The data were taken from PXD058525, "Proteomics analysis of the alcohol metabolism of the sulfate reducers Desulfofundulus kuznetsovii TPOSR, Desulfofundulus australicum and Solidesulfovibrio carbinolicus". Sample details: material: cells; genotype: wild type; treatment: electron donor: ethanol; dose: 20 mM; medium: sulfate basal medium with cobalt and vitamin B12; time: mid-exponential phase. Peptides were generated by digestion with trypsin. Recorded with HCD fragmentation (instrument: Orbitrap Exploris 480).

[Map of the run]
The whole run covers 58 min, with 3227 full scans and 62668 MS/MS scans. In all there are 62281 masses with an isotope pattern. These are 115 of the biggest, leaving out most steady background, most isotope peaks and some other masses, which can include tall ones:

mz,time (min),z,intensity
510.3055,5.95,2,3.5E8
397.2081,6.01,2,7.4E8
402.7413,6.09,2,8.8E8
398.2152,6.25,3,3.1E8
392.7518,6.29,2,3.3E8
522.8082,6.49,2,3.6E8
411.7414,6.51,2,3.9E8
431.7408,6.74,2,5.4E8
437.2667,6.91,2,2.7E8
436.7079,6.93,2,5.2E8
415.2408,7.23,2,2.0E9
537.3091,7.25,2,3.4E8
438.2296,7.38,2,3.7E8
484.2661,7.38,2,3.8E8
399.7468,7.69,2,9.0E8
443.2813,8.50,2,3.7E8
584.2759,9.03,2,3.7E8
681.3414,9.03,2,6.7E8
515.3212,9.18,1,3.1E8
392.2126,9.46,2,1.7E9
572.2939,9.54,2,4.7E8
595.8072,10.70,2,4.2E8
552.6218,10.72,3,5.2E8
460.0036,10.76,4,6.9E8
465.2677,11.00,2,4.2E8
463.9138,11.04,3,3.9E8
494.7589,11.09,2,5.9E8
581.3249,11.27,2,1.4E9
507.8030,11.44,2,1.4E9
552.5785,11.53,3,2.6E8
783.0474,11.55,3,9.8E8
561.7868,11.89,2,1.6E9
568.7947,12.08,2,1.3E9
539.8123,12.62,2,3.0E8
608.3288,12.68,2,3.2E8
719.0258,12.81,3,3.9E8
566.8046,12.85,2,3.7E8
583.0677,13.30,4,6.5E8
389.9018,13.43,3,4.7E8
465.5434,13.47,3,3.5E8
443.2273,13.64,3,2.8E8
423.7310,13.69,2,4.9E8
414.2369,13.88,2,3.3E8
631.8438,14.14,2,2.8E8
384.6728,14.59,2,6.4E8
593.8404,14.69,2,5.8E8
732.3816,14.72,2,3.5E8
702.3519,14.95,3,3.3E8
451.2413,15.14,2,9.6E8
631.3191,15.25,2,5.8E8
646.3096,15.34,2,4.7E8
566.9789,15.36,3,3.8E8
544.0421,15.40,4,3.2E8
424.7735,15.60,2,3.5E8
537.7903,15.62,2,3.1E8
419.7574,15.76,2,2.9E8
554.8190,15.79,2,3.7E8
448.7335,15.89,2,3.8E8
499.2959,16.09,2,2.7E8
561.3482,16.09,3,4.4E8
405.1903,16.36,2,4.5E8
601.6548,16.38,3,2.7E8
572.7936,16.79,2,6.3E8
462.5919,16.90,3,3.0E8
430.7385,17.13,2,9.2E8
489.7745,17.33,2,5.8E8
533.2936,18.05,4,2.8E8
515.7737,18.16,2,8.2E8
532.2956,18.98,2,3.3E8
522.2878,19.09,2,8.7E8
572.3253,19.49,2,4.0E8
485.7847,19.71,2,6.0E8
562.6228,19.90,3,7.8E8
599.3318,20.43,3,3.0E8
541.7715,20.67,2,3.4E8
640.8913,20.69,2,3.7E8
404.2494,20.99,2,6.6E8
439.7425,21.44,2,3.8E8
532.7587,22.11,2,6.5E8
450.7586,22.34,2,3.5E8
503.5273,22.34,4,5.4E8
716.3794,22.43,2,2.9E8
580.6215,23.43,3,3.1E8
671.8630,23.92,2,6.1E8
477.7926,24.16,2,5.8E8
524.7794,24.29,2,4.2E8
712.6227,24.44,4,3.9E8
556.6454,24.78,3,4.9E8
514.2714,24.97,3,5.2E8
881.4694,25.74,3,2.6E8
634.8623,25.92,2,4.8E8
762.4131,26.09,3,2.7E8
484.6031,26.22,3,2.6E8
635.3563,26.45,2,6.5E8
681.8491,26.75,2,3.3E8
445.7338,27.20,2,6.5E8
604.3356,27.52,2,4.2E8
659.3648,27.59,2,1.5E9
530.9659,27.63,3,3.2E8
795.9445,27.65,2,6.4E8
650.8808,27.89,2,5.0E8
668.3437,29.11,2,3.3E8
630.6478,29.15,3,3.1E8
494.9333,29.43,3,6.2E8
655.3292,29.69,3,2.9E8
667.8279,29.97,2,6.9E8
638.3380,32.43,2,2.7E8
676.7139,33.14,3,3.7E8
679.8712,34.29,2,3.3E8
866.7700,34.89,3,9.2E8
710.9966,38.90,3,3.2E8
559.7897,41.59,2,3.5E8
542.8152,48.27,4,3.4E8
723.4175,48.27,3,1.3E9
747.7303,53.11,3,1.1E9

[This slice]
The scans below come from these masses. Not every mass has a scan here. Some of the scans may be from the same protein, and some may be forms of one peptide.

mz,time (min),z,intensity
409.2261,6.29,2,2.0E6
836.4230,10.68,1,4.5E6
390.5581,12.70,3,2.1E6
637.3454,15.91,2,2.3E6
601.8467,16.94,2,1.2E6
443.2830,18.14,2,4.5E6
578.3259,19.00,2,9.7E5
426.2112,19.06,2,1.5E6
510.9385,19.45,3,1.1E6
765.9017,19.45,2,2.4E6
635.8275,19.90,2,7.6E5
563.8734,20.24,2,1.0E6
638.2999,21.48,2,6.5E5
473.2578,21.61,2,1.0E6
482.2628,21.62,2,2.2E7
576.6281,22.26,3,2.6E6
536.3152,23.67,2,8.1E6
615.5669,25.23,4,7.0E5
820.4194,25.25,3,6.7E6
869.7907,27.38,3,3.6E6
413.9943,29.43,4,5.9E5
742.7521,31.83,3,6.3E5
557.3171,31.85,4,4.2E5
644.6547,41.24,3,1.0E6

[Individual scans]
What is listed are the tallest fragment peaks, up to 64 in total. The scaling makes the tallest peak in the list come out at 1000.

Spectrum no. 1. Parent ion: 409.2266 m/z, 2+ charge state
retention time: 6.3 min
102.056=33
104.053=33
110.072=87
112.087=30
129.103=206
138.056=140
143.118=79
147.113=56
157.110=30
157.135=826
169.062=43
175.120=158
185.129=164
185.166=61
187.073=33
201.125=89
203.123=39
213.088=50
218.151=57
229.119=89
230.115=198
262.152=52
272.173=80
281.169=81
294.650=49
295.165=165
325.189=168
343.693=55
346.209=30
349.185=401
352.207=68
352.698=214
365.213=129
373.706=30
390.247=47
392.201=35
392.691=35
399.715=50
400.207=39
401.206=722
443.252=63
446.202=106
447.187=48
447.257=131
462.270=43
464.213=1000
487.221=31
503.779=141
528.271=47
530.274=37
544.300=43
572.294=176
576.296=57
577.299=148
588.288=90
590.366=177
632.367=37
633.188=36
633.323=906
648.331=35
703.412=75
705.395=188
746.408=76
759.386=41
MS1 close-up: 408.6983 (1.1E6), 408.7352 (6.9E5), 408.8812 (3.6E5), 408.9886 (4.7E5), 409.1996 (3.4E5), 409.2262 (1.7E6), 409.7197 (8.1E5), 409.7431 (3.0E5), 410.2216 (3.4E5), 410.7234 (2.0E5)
Proposed sequence: ALGETQAK
Probability correct: 99%
Matched peaks: 102.056: immonium E; 129.103: y1-H2O; 147.113: y1; 157.135: a2; 185.129: b2; 201.125: y2-NH3; 218.151: y2; 346.209: y3; 373.706: y7^2; 401.206: internal-LGET; 447.257: y4; 576.296: y5; 633.323: y6; 746.408: y7

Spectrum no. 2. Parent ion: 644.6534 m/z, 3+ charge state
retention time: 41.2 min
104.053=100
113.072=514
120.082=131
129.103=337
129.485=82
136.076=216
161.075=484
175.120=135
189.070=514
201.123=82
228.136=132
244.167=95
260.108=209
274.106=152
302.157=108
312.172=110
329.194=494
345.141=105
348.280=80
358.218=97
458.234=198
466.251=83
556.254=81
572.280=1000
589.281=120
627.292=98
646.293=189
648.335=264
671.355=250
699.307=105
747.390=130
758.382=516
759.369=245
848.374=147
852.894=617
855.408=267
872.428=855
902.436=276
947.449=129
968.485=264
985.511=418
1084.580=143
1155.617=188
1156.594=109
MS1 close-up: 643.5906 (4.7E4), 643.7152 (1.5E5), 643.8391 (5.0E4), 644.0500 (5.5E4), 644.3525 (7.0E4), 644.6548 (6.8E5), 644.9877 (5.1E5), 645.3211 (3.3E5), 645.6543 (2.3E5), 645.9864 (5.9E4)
Proposed sequence: GMASADIMAVLNSVNEPGR
Probability correct: 99%
Matched peaks: 104.053: immonium M; 161.075: a2; 175.120: y1; 189.070: b2; 228.136: internal-LN; 260.108: b3; 274.106: internal-SAD; 302.157: internal-MAV; 312.172: y3-NH3; 329.194: y3; 345.141: internal-ASAD; 458.234: y4; 572.280: y5; 646.293: b7; 671.355: y6; 758.382: y7; 848.374: b9; 855.408: y8-NH3; 872.428: y8; 947.449: b10; 968.485: y9-NH3; 985.511: y9; 1084.580: y10; 1155.617: y11

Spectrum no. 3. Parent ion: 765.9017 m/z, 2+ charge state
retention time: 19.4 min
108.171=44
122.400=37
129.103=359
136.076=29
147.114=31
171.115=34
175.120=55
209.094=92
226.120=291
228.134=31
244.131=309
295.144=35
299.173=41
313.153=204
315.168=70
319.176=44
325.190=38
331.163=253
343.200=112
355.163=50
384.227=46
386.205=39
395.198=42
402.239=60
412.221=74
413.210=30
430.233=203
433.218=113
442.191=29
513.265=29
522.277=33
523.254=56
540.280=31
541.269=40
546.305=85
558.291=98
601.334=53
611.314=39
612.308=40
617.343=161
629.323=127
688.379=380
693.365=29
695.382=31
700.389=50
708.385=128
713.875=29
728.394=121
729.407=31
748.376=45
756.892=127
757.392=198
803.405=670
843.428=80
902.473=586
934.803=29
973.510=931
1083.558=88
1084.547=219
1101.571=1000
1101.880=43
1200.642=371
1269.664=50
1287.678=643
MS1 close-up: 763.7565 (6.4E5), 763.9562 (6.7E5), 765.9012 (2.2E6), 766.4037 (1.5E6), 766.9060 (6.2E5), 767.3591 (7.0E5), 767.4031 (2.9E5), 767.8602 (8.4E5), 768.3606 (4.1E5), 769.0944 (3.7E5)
Proposed sequence: DKSVQAVDAALNGSR
Probability correct: 99%
Matched peaks: 171.115: internal-AV; 175.120: y1; 226.120: b2-H2O; 228.134: internal-VQ; 244.131: b2; 299.173: internal-VQA; 313.153: b3-H2O; 315.168: internal-SVQ; 319.176: y3; 331.163: b3; 386.205: internal-SVQA; 402.239: a4; 412.221: b4-H2O; 413.210: b4-NH3; 430.233: b4; 433.218: y4; 540.280: b5-H2O; 541.269: b5-NH3; 546.305: y5; 558.291: b5; 601.334: a6; 611.314: b6-H2O; 612.308: b6-NH3; 617.343: y6; 629.323: b6; 688.379: y7; 708.385: y14^2; 728.394: b7; 756.892: prec-H2O^2; 757.392: prec-NH3^2; 803.405: y8; 843.428: b8; 902.473: y9; 973.510: y10; 1083.558: y11-H2O; 1084.547: y11-NH3; 1101.571: y11; 1200.642: y12; 1269.664: b13; 1287.678: y13

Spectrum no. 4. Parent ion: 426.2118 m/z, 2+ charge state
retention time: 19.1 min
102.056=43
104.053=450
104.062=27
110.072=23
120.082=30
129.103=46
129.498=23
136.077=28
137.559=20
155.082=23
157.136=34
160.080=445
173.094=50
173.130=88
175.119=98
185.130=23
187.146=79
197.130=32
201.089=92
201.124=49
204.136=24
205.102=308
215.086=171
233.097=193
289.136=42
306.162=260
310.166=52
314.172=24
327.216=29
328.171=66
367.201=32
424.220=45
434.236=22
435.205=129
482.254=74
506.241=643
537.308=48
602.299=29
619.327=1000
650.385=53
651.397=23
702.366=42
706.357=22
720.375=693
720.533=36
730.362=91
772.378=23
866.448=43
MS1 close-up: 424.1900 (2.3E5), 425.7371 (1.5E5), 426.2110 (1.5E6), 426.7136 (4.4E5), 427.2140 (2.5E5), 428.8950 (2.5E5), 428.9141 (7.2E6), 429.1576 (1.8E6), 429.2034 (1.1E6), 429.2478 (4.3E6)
Proposed sequence: MTLAEMR
Probability correct: 99%
Matched peaks: 102.056: immonium E; 104.053: immonium M; 157.136: internal-LA-CO; 173.094: internal-AE-CO; 175.119: y1; 185.130: internal-LA; 201.089: internal-AE; 205.102: a2; 215.086: b2-H2O; 233.097: b2; 289.136: y2-NH3; 306.162: y2; 310.166: y5^2; 314.172: internal-LAE; 328.171: b3-H2O; 435.205: y3; 506.241: y4; 602.299: y5-NH3; 619.327: y5; 702.366: y6-H2O; 720.375: y6

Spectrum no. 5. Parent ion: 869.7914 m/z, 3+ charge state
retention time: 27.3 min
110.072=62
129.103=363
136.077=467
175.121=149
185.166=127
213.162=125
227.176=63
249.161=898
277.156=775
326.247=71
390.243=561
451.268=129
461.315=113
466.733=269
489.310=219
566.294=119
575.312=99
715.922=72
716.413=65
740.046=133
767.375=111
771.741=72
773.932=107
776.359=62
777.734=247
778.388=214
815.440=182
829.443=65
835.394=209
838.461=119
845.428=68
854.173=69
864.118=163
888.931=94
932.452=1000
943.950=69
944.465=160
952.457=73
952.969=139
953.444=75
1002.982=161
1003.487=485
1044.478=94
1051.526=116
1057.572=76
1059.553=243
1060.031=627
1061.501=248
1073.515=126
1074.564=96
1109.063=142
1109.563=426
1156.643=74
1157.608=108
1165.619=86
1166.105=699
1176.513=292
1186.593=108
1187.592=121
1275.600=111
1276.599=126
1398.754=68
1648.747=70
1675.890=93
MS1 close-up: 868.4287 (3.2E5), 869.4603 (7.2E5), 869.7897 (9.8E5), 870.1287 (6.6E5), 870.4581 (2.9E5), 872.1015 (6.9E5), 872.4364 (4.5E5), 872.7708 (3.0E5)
Proposed sequence: YILVLTQ[+0.9840]KDEKVDEPGPDDLYR
Probability correct: 80%
Next best: YILVLTQKDEKVDEPGPDDLYR as its M+1 isotope 10%
Either deamidation, or the instrument picked a heavier isotope.
Matched peaks, assuming the first: 136.077: immonium Y; 175.121: y1; 185.166: internal-LV-CO; 213.162: internal-LV; 227.176: internal-IL; 249.161: a2; 277.156: b2; 326.247: internal-ILV; 390.243: b3; 451.268: y3; 461.315: a4; 466.733: y8^2; 489.310: b4; 566.294: y4; 716.413: b12^2; 740.046: y19^3; 773.932: b13^2; 777.734: y20^3; 778.388: y6; 815.440: b7-NH3; 829.443: b14-H2O^2; 835.394: y7; 838.461: b14^2; 864.118: prec-NH3^3; 932.452: y8; 943.950: y16-H2O^2; 952.969: y16^2; 1003.487: y17^2; 1044.478: y9-NH3; 1051.526: y18-NH3^2; 1060.031: y18^2; 1061.501: y9; 1109.563: y19^2; 1157.608: y20-NH3^2; 1166.105: y20^2; 1176.513: y10; 1275.600: y11; 1276.599: y11 isotope; 1675.890: b14

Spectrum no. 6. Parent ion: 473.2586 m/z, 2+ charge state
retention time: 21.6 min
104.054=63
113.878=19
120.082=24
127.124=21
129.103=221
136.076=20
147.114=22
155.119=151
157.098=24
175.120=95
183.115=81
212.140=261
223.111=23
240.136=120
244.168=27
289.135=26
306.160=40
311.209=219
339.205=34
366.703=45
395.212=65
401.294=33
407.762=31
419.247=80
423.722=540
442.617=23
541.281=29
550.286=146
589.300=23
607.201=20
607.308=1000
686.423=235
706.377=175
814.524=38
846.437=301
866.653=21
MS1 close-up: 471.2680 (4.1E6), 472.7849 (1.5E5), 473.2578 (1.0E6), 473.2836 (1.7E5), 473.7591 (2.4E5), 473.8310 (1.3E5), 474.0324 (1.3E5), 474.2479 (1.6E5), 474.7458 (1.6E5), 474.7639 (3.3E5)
Proposed sequence: VGT[-18.0106]VGMIMR
Probability correct: 90%
Matched peaks: 104.054: immonium M; 129.103: a2; 155.119: internal-T[-18.0106]V-CO; 157.098: b2; 175.120: y1; 183.115: internal-T[-18.0106]V; 212.140: a3; 240.136: b3; 289.135: y2-NH3; 306.160: y2; 311.209: a4; 339.205: b4; 395.212: y7^2; 419.247: y3; 423.722: y8^2; 550.286: y4; 607.308: y5; 706.377: y6; 846.437: y8

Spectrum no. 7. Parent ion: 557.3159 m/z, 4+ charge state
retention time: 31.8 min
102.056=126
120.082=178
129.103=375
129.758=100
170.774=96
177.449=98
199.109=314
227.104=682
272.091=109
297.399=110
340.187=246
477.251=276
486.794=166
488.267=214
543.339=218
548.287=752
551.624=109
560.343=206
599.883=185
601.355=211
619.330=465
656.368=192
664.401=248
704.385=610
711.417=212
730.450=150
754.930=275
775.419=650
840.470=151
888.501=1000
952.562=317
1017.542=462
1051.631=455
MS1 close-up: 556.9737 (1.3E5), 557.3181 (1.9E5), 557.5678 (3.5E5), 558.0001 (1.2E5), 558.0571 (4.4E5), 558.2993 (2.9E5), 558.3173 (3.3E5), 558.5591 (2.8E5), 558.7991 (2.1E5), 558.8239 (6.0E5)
Proposed sequence: LRLVNDQLVKEAEVAAMQAK
Probability correct: 90%
Matched peaks: 102.056: immonium E; 129.103: y1-H2O; 477.251: y4; 548.287: y5; 619.330: y6; 711.417: b6; 754.930: b13^2; 952.562: b8; 1051.631: b9

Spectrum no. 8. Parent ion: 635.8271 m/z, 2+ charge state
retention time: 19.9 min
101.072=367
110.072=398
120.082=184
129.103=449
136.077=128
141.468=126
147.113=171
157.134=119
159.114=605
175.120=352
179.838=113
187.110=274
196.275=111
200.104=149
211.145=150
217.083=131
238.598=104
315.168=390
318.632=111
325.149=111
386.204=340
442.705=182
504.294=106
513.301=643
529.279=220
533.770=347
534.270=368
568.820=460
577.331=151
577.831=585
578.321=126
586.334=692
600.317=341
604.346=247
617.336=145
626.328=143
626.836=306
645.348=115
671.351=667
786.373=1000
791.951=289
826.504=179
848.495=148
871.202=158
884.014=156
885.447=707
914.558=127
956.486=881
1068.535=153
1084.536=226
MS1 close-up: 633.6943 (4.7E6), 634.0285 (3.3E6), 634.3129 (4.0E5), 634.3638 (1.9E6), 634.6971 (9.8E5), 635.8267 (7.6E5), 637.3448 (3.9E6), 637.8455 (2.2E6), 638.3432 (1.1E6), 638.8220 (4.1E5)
Proposed sequence: SVQAVDAALN[-17.0265]GSR
Probability correct: 70%
Next best: something unlisted 30%
Matched peaks: 101.072: immonium Q; 159.114: a2; 175.120: y1; 187.110: b2; 200.104: internal-QA; 315.168: b3; 386.204: b4; 529.279: y5; 533.770: y11-H2O^2; 534.270: y11-NH3^2; 600.317: y6; 671.351: y7; 786.373: y8; 885.447: y9; 956.486: y10; 1084.536: y11

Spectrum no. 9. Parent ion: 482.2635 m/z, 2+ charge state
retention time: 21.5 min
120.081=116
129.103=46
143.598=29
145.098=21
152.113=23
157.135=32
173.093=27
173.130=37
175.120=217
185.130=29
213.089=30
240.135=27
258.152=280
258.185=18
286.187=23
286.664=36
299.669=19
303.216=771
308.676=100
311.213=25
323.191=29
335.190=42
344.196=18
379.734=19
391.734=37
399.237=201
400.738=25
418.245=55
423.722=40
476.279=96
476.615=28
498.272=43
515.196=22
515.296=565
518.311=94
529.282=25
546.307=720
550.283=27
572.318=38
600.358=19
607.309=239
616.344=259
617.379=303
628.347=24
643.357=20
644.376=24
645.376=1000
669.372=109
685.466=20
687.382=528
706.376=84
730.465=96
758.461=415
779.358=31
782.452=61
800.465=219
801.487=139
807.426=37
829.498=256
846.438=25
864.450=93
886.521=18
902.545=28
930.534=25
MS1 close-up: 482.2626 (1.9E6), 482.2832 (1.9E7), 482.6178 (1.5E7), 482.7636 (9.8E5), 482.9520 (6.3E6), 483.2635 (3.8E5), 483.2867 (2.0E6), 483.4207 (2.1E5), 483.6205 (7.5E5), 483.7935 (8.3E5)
Relative to scan 6, the neutral mass is about 18.01 Da heavier. The peaks in common include that scan's y1, y4, y5 and y6. Moved by the same mass: that scan's y8 to 864.450.
Proposed sequence: VGTVGMIMR
Probability correct: 90%
Matched peaks: 129.103: a2; 175.120: y1; 240.135: b3-H2O; 423.722: y8-H2O^2; 550.283: y4; 607.309: y5; 706.376: y6; 807.426: y7; 846.438: y8-H2O; 864.450: y8
Probably co-isolated: RLEFVLATPDKR [z=3] - 303.216: y2; 399.237: b3; 418.245: y3; 515.296: y4; 546.307: b4; 616.344: y5; 645.376: b5; 687.382: y6; 758.461: b6; 800.465: y7; 829.498: b7

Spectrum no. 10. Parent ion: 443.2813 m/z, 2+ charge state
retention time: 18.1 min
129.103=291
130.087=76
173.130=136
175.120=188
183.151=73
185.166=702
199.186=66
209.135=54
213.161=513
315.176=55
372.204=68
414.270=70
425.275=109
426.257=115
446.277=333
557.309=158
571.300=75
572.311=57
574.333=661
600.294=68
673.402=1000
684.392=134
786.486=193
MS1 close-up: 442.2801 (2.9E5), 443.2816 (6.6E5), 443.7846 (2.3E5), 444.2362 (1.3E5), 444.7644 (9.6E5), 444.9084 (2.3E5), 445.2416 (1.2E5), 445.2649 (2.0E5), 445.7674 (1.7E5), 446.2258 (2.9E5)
Proposed sequence: VLVQGLTR
Probability correct: 99%
Matched peaks: 175.120: y1; 185.166: a2; 213.161: b2; 446.277: y4; 557.309: y5-NH3; 574.333: y5; 673.402: y6; 786.486: y7

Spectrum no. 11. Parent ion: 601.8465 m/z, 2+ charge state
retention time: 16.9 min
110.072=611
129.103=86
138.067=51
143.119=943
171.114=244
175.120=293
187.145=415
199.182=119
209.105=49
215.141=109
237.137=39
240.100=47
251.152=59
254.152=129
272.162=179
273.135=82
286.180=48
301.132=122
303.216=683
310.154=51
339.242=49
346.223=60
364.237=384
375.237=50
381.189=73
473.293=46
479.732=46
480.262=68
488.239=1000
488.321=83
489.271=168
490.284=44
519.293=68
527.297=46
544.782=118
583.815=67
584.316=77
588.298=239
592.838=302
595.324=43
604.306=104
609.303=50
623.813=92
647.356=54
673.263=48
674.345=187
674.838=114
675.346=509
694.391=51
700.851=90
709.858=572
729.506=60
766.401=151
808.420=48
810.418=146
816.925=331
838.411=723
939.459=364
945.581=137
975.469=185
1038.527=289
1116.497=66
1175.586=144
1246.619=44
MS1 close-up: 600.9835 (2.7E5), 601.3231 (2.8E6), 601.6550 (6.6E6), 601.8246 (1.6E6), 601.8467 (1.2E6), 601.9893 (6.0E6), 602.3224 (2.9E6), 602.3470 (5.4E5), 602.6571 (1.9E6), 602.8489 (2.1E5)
Proposed sequence: EQSEKILSLR
Probability correct: 75%
Next best: something unlisted 25%
Matched peaks: 175.120: y1; 240.100: b2-H2O; 375.237: y3; 473.293: y8^2; 488.321: y4; 592.838: prec-H2O^2; 729.506: y6; 945.581: y8
Probably co-isolated: GITIATAHVEYQTDKR [z=3] - 171.114: b2; 272.162: b3; 303.216: y2; 519.293: y4; 810.418: y6; 939.459: y7; 1038.527: y8; 1175.586: y9; 1246.619: y10

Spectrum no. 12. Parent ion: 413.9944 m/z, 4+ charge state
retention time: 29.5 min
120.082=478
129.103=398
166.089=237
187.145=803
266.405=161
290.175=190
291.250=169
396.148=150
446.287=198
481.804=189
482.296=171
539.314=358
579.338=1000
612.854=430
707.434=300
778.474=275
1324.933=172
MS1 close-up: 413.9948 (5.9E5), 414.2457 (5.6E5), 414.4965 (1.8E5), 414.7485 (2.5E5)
Proposed sequence: LTTIFDALAKPHGLR
Probability correct: 99%
Matched peaks: 120.082: immonium F; 187.145: a2; 290.175: y5^2; 446.287: y8^2; 481.804: y9^2; 482.296: y4; 539.314: y10^2; 579.338: y5; 612.854: y11^2; 707.434: y6; 778.474: y7

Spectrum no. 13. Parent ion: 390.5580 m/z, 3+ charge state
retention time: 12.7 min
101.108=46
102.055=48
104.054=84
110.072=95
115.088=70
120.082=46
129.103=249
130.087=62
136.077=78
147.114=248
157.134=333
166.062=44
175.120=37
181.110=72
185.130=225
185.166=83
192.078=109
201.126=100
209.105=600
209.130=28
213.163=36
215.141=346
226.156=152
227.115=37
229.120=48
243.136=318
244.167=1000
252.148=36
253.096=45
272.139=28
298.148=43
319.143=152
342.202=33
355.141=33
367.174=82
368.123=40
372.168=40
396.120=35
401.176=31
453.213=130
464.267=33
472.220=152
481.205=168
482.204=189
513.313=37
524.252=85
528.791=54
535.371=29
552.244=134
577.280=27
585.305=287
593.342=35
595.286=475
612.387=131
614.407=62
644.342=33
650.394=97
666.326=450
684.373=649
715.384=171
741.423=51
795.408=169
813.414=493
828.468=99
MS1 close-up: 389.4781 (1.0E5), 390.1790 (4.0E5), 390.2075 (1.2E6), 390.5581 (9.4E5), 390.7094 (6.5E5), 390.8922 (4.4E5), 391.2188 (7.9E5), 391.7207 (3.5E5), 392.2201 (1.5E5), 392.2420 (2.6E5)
Proposed sequence: IEVLAERDPK
Probability correct: 99%
Matched peaks: 101.108: immonium K; 102.055: immonium E; 129.103: y1-H2O; 130.087: y1-NH3; 147.114: y1; 215.141: a2; 226.156: y2-H2O; 243.136: b2; 244.167: y2; 342.202: b3; 464.267: y8^2; 472.220: internal-AERD; 528.791: y9^2; 644.342: y5; 715.384: y6; 828.468: y7

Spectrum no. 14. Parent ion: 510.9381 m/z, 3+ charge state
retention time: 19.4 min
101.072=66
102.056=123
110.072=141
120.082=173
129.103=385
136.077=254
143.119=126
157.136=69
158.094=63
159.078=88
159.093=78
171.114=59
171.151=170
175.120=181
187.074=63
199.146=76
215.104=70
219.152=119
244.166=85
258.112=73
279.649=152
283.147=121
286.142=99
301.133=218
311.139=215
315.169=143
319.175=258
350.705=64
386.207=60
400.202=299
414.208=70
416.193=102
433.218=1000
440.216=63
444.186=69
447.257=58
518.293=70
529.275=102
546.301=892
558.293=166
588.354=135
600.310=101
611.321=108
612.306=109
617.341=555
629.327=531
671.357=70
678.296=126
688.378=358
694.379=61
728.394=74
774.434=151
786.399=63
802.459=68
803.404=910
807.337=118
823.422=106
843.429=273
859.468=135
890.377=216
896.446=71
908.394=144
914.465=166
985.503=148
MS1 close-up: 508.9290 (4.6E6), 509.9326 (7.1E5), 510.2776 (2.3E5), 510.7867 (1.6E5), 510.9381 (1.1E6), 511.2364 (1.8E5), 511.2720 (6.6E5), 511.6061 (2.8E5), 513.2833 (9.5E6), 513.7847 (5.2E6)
Same neutral mass as scan 3, in a different charge state and at about the same time. The peaks in common include that scan's b8, y1, y3, y4, y5, y6, y7 and y8.
Proposed sequence: DKSVQAVDAALNGSR
Probability correct: 95%
Matched peaks: 101.072: immonium Q; 143.119: internal-AV-CO; 158.094: y1-NH3; 159.078: internal-DA-CO; 171.114: internal-AV; 175.120: y1; 187.074: internal-DA; 215.104: internal-VD; 258.112: internal-DAA; 279.649: b5^2; 286.142: internal-AVD; 315.169: b6^2; 319.175: y3; 386.207: internal-SVQA; 416.193: y4-NH3; 433.218: y4; 529.275: y5-NH3; 546.301: y5; 558.293: b5; 600.310: y6-NH3; 611.321: b6-H2O; 612.306: b6-NH3; 617.341: y6; 629.327: b6; 671.357: y7-NH3; 688.378: y7; 728.394: b7; 803.404: y8; 843.429: b8; 896.446: b9-H2O; 914.465: b9; 985.503: b10

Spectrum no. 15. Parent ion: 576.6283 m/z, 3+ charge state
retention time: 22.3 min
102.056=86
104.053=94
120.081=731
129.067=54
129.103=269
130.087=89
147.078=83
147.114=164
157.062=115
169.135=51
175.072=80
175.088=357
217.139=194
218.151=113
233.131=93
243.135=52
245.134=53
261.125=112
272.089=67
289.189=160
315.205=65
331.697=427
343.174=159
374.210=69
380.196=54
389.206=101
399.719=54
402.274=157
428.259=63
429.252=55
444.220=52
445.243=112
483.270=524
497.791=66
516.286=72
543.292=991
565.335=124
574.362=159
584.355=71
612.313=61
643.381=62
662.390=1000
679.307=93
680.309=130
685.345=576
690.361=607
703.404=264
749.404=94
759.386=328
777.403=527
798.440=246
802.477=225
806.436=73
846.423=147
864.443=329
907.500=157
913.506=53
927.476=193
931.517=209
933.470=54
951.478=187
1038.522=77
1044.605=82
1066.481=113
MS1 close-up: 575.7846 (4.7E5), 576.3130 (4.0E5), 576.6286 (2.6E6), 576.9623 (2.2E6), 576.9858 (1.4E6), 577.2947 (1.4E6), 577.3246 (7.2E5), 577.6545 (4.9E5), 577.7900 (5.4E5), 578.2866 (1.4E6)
Proposed sequence: ARVTDFSSSDPYLAAK
Probability correct: 99%
Matched peaks: 120.081: immonium F; 129.103: y1-H2O; 130.087: y1-NH3; 147.078: internal-SS-CO; 147.114: y1; 157.062: internal-SS-H2O; 175.072: internal-SS; 218.151: y2; 233.131: internal-PY-CO; 261.125: internal-PY; 289.189: y3; 331.697: y6^2; 374.210: internal-PYL; 380.196: b7-H2O^2; 389.206: y7^2; 402.274: y4; 428.259: b4; 445.243: internal-PYLA; 516.286: internal-PYLAA; 543.292: b5; 565.335: y5; 662.390: y6; 690.361: b6; 759.386: b7-H2O; 777.403: b7; 846.423: b8-H2O; 864.443: y8; 933.470: y9-H2O; 951.478: y9; 1038.522: y10; 1066.481: b10

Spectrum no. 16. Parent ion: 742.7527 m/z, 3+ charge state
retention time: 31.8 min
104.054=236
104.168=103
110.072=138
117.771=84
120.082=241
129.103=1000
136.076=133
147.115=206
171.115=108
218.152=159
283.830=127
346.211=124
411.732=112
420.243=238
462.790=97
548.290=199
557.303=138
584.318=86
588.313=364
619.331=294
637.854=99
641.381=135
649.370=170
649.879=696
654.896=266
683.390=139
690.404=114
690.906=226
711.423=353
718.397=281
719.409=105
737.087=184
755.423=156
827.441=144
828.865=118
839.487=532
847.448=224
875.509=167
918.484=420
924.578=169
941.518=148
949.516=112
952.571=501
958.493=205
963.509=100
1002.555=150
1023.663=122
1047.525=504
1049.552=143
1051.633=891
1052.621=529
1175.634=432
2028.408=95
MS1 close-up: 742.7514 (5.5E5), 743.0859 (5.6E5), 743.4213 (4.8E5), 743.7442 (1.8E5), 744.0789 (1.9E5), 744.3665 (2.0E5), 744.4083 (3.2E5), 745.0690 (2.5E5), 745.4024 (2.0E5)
Same neutral mass as scan 7, at another charge and at about the same time. The peaks in common include that scan's b6, b8, b9, y5 and y6.
Proposed sequence: LRLVNDQLVKEAEVAAMQAK
Probability correct: 99%
Matched peaks: 104.054: immonium M; 129.103: y1-H2O; 147.115: y1; 171.115: internal-VA; 218.152: y2; 346.211: y3; 411.732: b7-NH3^2; 420.243: b7^2; 548.290: y5; 588.313: y11^2; 619.331: y6; 637.854: y12^2; 654.896: b11^2; 690.404: b12^2; 711.423: b6; 718.397: y7; 737.087: prec-NH3^3; 839.487: b7; 847.448: y8; 875.509: b16^2; 918.484: y9; 924.578: a8; 952.571: b8; 1047.525: y10; 1051.633: b9; 1175.634: y11

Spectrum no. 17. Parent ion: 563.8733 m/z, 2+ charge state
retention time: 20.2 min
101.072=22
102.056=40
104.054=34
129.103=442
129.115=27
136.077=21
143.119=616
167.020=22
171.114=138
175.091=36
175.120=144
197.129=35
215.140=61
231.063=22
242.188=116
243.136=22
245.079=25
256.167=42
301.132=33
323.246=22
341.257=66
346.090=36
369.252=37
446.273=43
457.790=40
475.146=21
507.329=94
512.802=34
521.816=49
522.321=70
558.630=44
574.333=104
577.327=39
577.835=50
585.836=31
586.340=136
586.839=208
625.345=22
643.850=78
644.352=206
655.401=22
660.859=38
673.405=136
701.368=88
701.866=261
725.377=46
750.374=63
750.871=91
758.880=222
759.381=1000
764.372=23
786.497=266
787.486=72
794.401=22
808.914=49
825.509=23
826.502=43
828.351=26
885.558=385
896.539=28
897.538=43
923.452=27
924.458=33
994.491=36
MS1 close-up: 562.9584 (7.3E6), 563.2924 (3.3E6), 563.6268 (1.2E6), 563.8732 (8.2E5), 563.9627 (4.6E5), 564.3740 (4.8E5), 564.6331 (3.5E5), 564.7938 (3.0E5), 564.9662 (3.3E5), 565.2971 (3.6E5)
Compared with scan 10, this peptide measures about 241.18 Da heavier. Recurring here: that scan's y1, y4, y5, y6 and y7.
Proposed sequence: LKVLVQGLTR
Probability correct: 99%
Matched peaks: 101.072: immonium Q; 129.115: immonium R; 175.120: y1; 242.188: b2; 323.246: b3-H2O; 341.257: b3; 446.273: y4; 507.329: y9^2; 574.333: y5; 673.405: y6; 786.497: y7; 885.558: y8

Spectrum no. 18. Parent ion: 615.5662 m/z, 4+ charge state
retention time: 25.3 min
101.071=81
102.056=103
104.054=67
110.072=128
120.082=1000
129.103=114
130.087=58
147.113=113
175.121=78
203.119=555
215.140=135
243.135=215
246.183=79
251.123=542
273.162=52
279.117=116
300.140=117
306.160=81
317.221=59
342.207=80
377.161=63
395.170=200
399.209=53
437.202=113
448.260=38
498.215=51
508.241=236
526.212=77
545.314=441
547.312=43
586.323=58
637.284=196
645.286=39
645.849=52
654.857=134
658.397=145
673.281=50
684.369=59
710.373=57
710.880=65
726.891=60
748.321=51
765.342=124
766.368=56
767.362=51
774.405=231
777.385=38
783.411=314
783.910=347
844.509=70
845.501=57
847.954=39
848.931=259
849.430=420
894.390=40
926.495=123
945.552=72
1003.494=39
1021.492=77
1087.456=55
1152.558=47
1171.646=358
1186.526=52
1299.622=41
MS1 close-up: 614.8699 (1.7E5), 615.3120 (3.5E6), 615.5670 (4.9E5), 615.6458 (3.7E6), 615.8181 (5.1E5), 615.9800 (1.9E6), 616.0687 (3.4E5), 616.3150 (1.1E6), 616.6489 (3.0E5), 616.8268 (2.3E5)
Proposed sequence: IEVLAERDPKEATLEQEAMMR
Probability correct: 99%
Matched peaks: 101.071: immonium Q; 102.056: immonium E; 104.054: immonium M; 175.121: y1; 215.140: a2; 243.135: b2; 306.160: y2; 342.207: b3; 437.202: y3; 508.241: y4; 637.284: y5; 726.891: b13^2; 748.321: y6-NH3; 765.342: y6; 767.362: y13^2; 847.954: b15^2; 894.390: y7; 926.495: b8; 1003.494: b18-NH3^2
Probably co-isolated: FMEQHPETSVLPMAVK [z=3] - 147.113: y1; 246.183: y2; 279.117: b2; 317.221: y3; 448.260: y4; 545.314: y5; 658.397: y6; 673.281: b5; 945.552: y9; 1087.456: b9; 1171.646: y11; 1186.526: b10

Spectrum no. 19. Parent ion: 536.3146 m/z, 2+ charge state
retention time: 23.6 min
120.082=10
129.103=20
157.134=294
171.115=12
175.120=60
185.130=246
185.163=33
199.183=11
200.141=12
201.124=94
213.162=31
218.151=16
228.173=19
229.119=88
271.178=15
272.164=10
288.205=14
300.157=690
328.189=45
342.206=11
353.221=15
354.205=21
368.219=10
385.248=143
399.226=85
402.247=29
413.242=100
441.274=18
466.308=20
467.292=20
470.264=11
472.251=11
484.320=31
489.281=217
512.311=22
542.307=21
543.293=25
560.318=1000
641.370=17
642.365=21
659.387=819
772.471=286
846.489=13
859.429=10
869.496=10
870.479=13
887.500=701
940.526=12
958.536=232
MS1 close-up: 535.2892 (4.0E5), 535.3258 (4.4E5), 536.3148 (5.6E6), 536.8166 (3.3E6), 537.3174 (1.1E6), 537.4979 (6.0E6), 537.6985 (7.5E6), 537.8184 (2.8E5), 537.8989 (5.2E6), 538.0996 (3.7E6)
Proposed sequence: LADLVASNLR
Probability correct: 99%
Matched peaks: 157.134: a2; 171.115: internal-VA; 175.120: y1; 185.130: b2; 201.124: internal-DL-CO; 213.162: internal-LV; 229.119: internal-DL; 271.178: y2-NH3; 272.164: a3; 288.205: y2; 300.157: b3; 328.189: internal-DLV; 385.248: a4; 399.226: internal-ADLV; 402.247: y3; 413.242: b4; 472.251: y4-NH3; 484.320: a5; 489.281: y4; 512.311: b5; 542.307: y5-H2O; 543.293: y5-NH3; 560.318: y5; 641.370: y6-H2O; 642.365: y6-NH3; 659.387: y6; 772.471: y7; 869.496: y8-H2O; 870.479: y8-NH3; 887.500: y8; 940.526: y9-H2O; 958.536: y9

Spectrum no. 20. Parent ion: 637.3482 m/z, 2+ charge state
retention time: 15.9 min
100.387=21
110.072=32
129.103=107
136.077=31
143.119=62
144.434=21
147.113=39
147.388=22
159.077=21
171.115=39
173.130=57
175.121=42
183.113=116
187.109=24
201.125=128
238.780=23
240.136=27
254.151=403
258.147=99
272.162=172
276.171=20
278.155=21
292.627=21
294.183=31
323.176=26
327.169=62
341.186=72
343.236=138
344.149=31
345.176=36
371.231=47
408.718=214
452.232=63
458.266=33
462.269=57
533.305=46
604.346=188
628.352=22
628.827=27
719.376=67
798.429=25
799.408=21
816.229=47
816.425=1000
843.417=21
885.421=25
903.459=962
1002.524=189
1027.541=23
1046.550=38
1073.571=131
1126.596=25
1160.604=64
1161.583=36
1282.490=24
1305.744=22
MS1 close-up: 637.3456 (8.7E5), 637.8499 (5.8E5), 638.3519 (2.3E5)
Proposed sequence: LSAVSPDAASVTR
Probability correct: 99%
Matched peaks: 143.119: internal-AV-CO; 159.077: internal-SA; 171.115: internal-AV; 173.130: a2; 175.121: y1; 183.113: b2-H2O; 187.109: internal-VS; 201.125: b2; 240.136: internal-SAV-H2O; 254.151: b3-H2O; 258.147: internal-SAV; 272.162: b3; 276.171: y2; 343.236: a4; 345.176: internal-SAVS; 371.231: b4; 408.718: y8^2; 452.232: y9^2; 458.266: b5; 462.269: y4; 533.305: y5; 604.346: y6; 628.352: prec-H2O^2; 628.827: prec-NH3^2; 719.376: y7; 798.429: y8-H2O; 799.408: y8-NH3; 816.425: y8; 903.459: y9; 1002.524: y10; 1073.571: y11; 1160.604: y12

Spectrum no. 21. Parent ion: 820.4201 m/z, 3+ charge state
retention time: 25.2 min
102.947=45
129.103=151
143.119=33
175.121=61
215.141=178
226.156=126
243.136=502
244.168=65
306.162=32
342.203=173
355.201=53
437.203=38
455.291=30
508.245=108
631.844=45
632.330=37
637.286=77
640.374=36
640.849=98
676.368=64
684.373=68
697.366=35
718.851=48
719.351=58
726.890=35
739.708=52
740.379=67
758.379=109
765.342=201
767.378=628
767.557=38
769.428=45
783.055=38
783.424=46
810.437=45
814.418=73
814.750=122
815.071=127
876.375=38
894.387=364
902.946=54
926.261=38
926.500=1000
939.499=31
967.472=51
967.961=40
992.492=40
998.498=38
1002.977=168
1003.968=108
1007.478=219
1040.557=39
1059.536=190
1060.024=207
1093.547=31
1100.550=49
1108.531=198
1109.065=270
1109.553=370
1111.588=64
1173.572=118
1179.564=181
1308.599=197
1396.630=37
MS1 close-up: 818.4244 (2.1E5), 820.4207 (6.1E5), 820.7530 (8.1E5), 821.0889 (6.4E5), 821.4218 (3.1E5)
The same neutral mass as scan 18, at another charge and at about the same time. Recurring here: that scan's y1, y2, y3, y4, y5, y6, y7 and y13^2.
Proposed sequence: IEVLAERDPKEATLEQEAMMR
Probability correct: 99%
Matched peaks: 175.121: y1; 215.141: a2; 226.156: internal-PK; 243.136: b2; 306.162: y2; 342.203: b3; 355.201: internal-PKE; 437.203: y3; 455.291: b4; 508.245: y4; 631.844: b11-H2O^2; 632.330: b11-NH3^2; 637.286: y5; 640.374: internal-PKEATL; 640.849: b11^2; 676.368: b12^2; 718.851: y12^2; 719.351: y12^2 isotope; 726.890: b13^2; 739.708: y19^3; 758.379: y13-H2O^2; 765.342: y6; 767.378: y13^2; 783.424: b14^2; 814.418: prec-H2O^3; 814.750: prec-NH3^3; 876.375: y7-H2O; 894.387: y7; 902.946: y15^2; 926.500: b8; 967.472: y16^2; 1002.977: y17^2; 1007.478: y8; 1059.536: y18^2; 1100.550: y19-NH3^2; 1108.531: y9; 1109.065: y19^2; 1173.572: y20^2; 1179.564: y10; 1308.599: y11

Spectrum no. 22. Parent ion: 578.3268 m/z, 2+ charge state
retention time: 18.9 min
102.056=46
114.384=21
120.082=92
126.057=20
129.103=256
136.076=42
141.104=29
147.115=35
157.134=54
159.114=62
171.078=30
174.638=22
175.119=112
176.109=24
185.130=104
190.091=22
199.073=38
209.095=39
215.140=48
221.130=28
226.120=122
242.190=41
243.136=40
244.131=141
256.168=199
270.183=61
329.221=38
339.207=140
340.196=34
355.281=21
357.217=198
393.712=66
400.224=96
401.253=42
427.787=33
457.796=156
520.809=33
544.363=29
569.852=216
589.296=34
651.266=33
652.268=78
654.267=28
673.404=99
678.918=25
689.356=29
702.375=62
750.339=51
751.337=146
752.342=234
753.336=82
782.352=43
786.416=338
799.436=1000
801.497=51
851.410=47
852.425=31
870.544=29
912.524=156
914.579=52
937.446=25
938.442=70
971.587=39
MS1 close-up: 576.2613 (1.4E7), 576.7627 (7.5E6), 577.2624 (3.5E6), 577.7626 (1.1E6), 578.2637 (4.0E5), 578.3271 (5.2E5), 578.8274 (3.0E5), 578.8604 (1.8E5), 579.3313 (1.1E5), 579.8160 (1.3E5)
Proposed sequence: DKLPLADVER
Probability correct: 99%
Matched peaks: 102.056: immonium E; 175.119: y1; 226.120: b2-H2O; 244.131: b2; 329.221: a3; 339.207: b3-H2O; 357.217: b3; 400.224: y7^2; 520.809: y9^2; 589.296: y5; 702.375: y6; 799.436: y7; 912.524: y8

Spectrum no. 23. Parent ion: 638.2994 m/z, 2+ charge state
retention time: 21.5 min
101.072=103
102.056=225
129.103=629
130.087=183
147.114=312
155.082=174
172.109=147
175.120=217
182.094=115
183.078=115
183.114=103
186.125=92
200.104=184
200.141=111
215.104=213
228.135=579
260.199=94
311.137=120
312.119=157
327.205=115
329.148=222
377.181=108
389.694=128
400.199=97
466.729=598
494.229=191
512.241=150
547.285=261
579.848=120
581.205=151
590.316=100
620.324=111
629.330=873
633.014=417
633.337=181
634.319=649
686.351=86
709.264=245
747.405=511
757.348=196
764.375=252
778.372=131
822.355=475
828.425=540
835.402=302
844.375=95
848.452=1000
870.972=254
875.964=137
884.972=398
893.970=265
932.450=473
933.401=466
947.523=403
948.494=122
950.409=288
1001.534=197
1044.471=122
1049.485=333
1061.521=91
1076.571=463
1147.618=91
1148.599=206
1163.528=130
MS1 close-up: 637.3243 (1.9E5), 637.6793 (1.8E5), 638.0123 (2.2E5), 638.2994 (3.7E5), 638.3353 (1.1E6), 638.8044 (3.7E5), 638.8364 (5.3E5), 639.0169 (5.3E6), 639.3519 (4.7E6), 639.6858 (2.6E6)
Proposed sequence: VDEPGPDDLYR
Probability correct: 90%
Matched peaks: 102.056: immonium E; 175.120: y1; 215.104: b2; 389.694: y6^2; 466.729: y8^2; 778.372: y6; 835.402: y7; 932.450: y8; 1044.471: y9-NH3

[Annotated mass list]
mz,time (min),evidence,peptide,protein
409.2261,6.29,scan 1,ALGETQAK,Uncharacterized protein (A0A4P6I4F2)
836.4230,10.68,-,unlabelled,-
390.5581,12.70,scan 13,IEVLAERDPK,lon
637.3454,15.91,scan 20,LSAVSPDAASVTR,Uncharacterized protein (A0A4P6I4F2)
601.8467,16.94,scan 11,EQSEKILSLR (uncertain),"lon, if the peptide is right"
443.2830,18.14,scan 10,VLVQGLTR,lon
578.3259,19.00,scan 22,DKLPLADVER,Uncharacterized protein (A0A4P6I4F2)
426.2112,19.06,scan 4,MTLAEMR,Uncharacterized protein (A0A4P6I4F2)
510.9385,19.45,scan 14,DKSVQAVDAALNGSR,lon
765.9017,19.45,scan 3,DKSVQAVDAALNGSR,lon
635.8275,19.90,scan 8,SVQAVDAALN[-17.0265]GSR (uncertain),"lon, if the peptide is right"
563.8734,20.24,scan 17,LKVLVQGLTR,lon
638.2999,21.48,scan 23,VDEPGPDDLYR,lon
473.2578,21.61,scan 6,VGT[-18.0106]VGMIMR,lon
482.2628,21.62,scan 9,VGTVGMIMR,lon
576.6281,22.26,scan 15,ARVTDFSSSDPYLAAK,lon
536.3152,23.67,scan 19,LADLVASNLR,lon
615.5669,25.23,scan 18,IEVLAERDPKEATLEQEAMMR,lon
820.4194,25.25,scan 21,IEVLAERDPKEATLEQEAMMR,lon
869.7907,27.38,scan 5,YILVLTQ[+0.9840]KDEKVDEPGPDDLYR (uncertain),lon
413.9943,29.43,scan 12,LTTIFDALAKPHGLR,Uncharacterized protein (A0A4P6I4F2)
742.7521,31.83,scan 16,LRLVNDQLVKEAEVAAMQAK,lon
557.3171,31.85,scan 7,LRLVNDQLVKEAEVAAMQAK,lon
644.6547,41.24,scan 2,GMASADIMAVLNSVNEPGR,lon

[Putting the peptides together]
- Scans 1, 4, 12, 20 and 22: 5 peptides of Uncharacterized protein (C3Y92_17065, A0A4P6I4F2, Solidesulfovibrio carbinolicus). These scans cover residues 1-7, 66-73 and 84-121 of its 177 residues.
- Scans 2, 3, 5, 6, 7, 9, 10, 13, 14, 15, 16, 17, 18, 19, 21 and 23: 12 peptides of Lon protease (lon, A0A4P6HPL7, Solidesulfovibrio carbinolicus). These scans cover residues 62-107, 116-162, 176-204 and 223-242 of its 808 residues. Scans 8 and 11 may belong here too.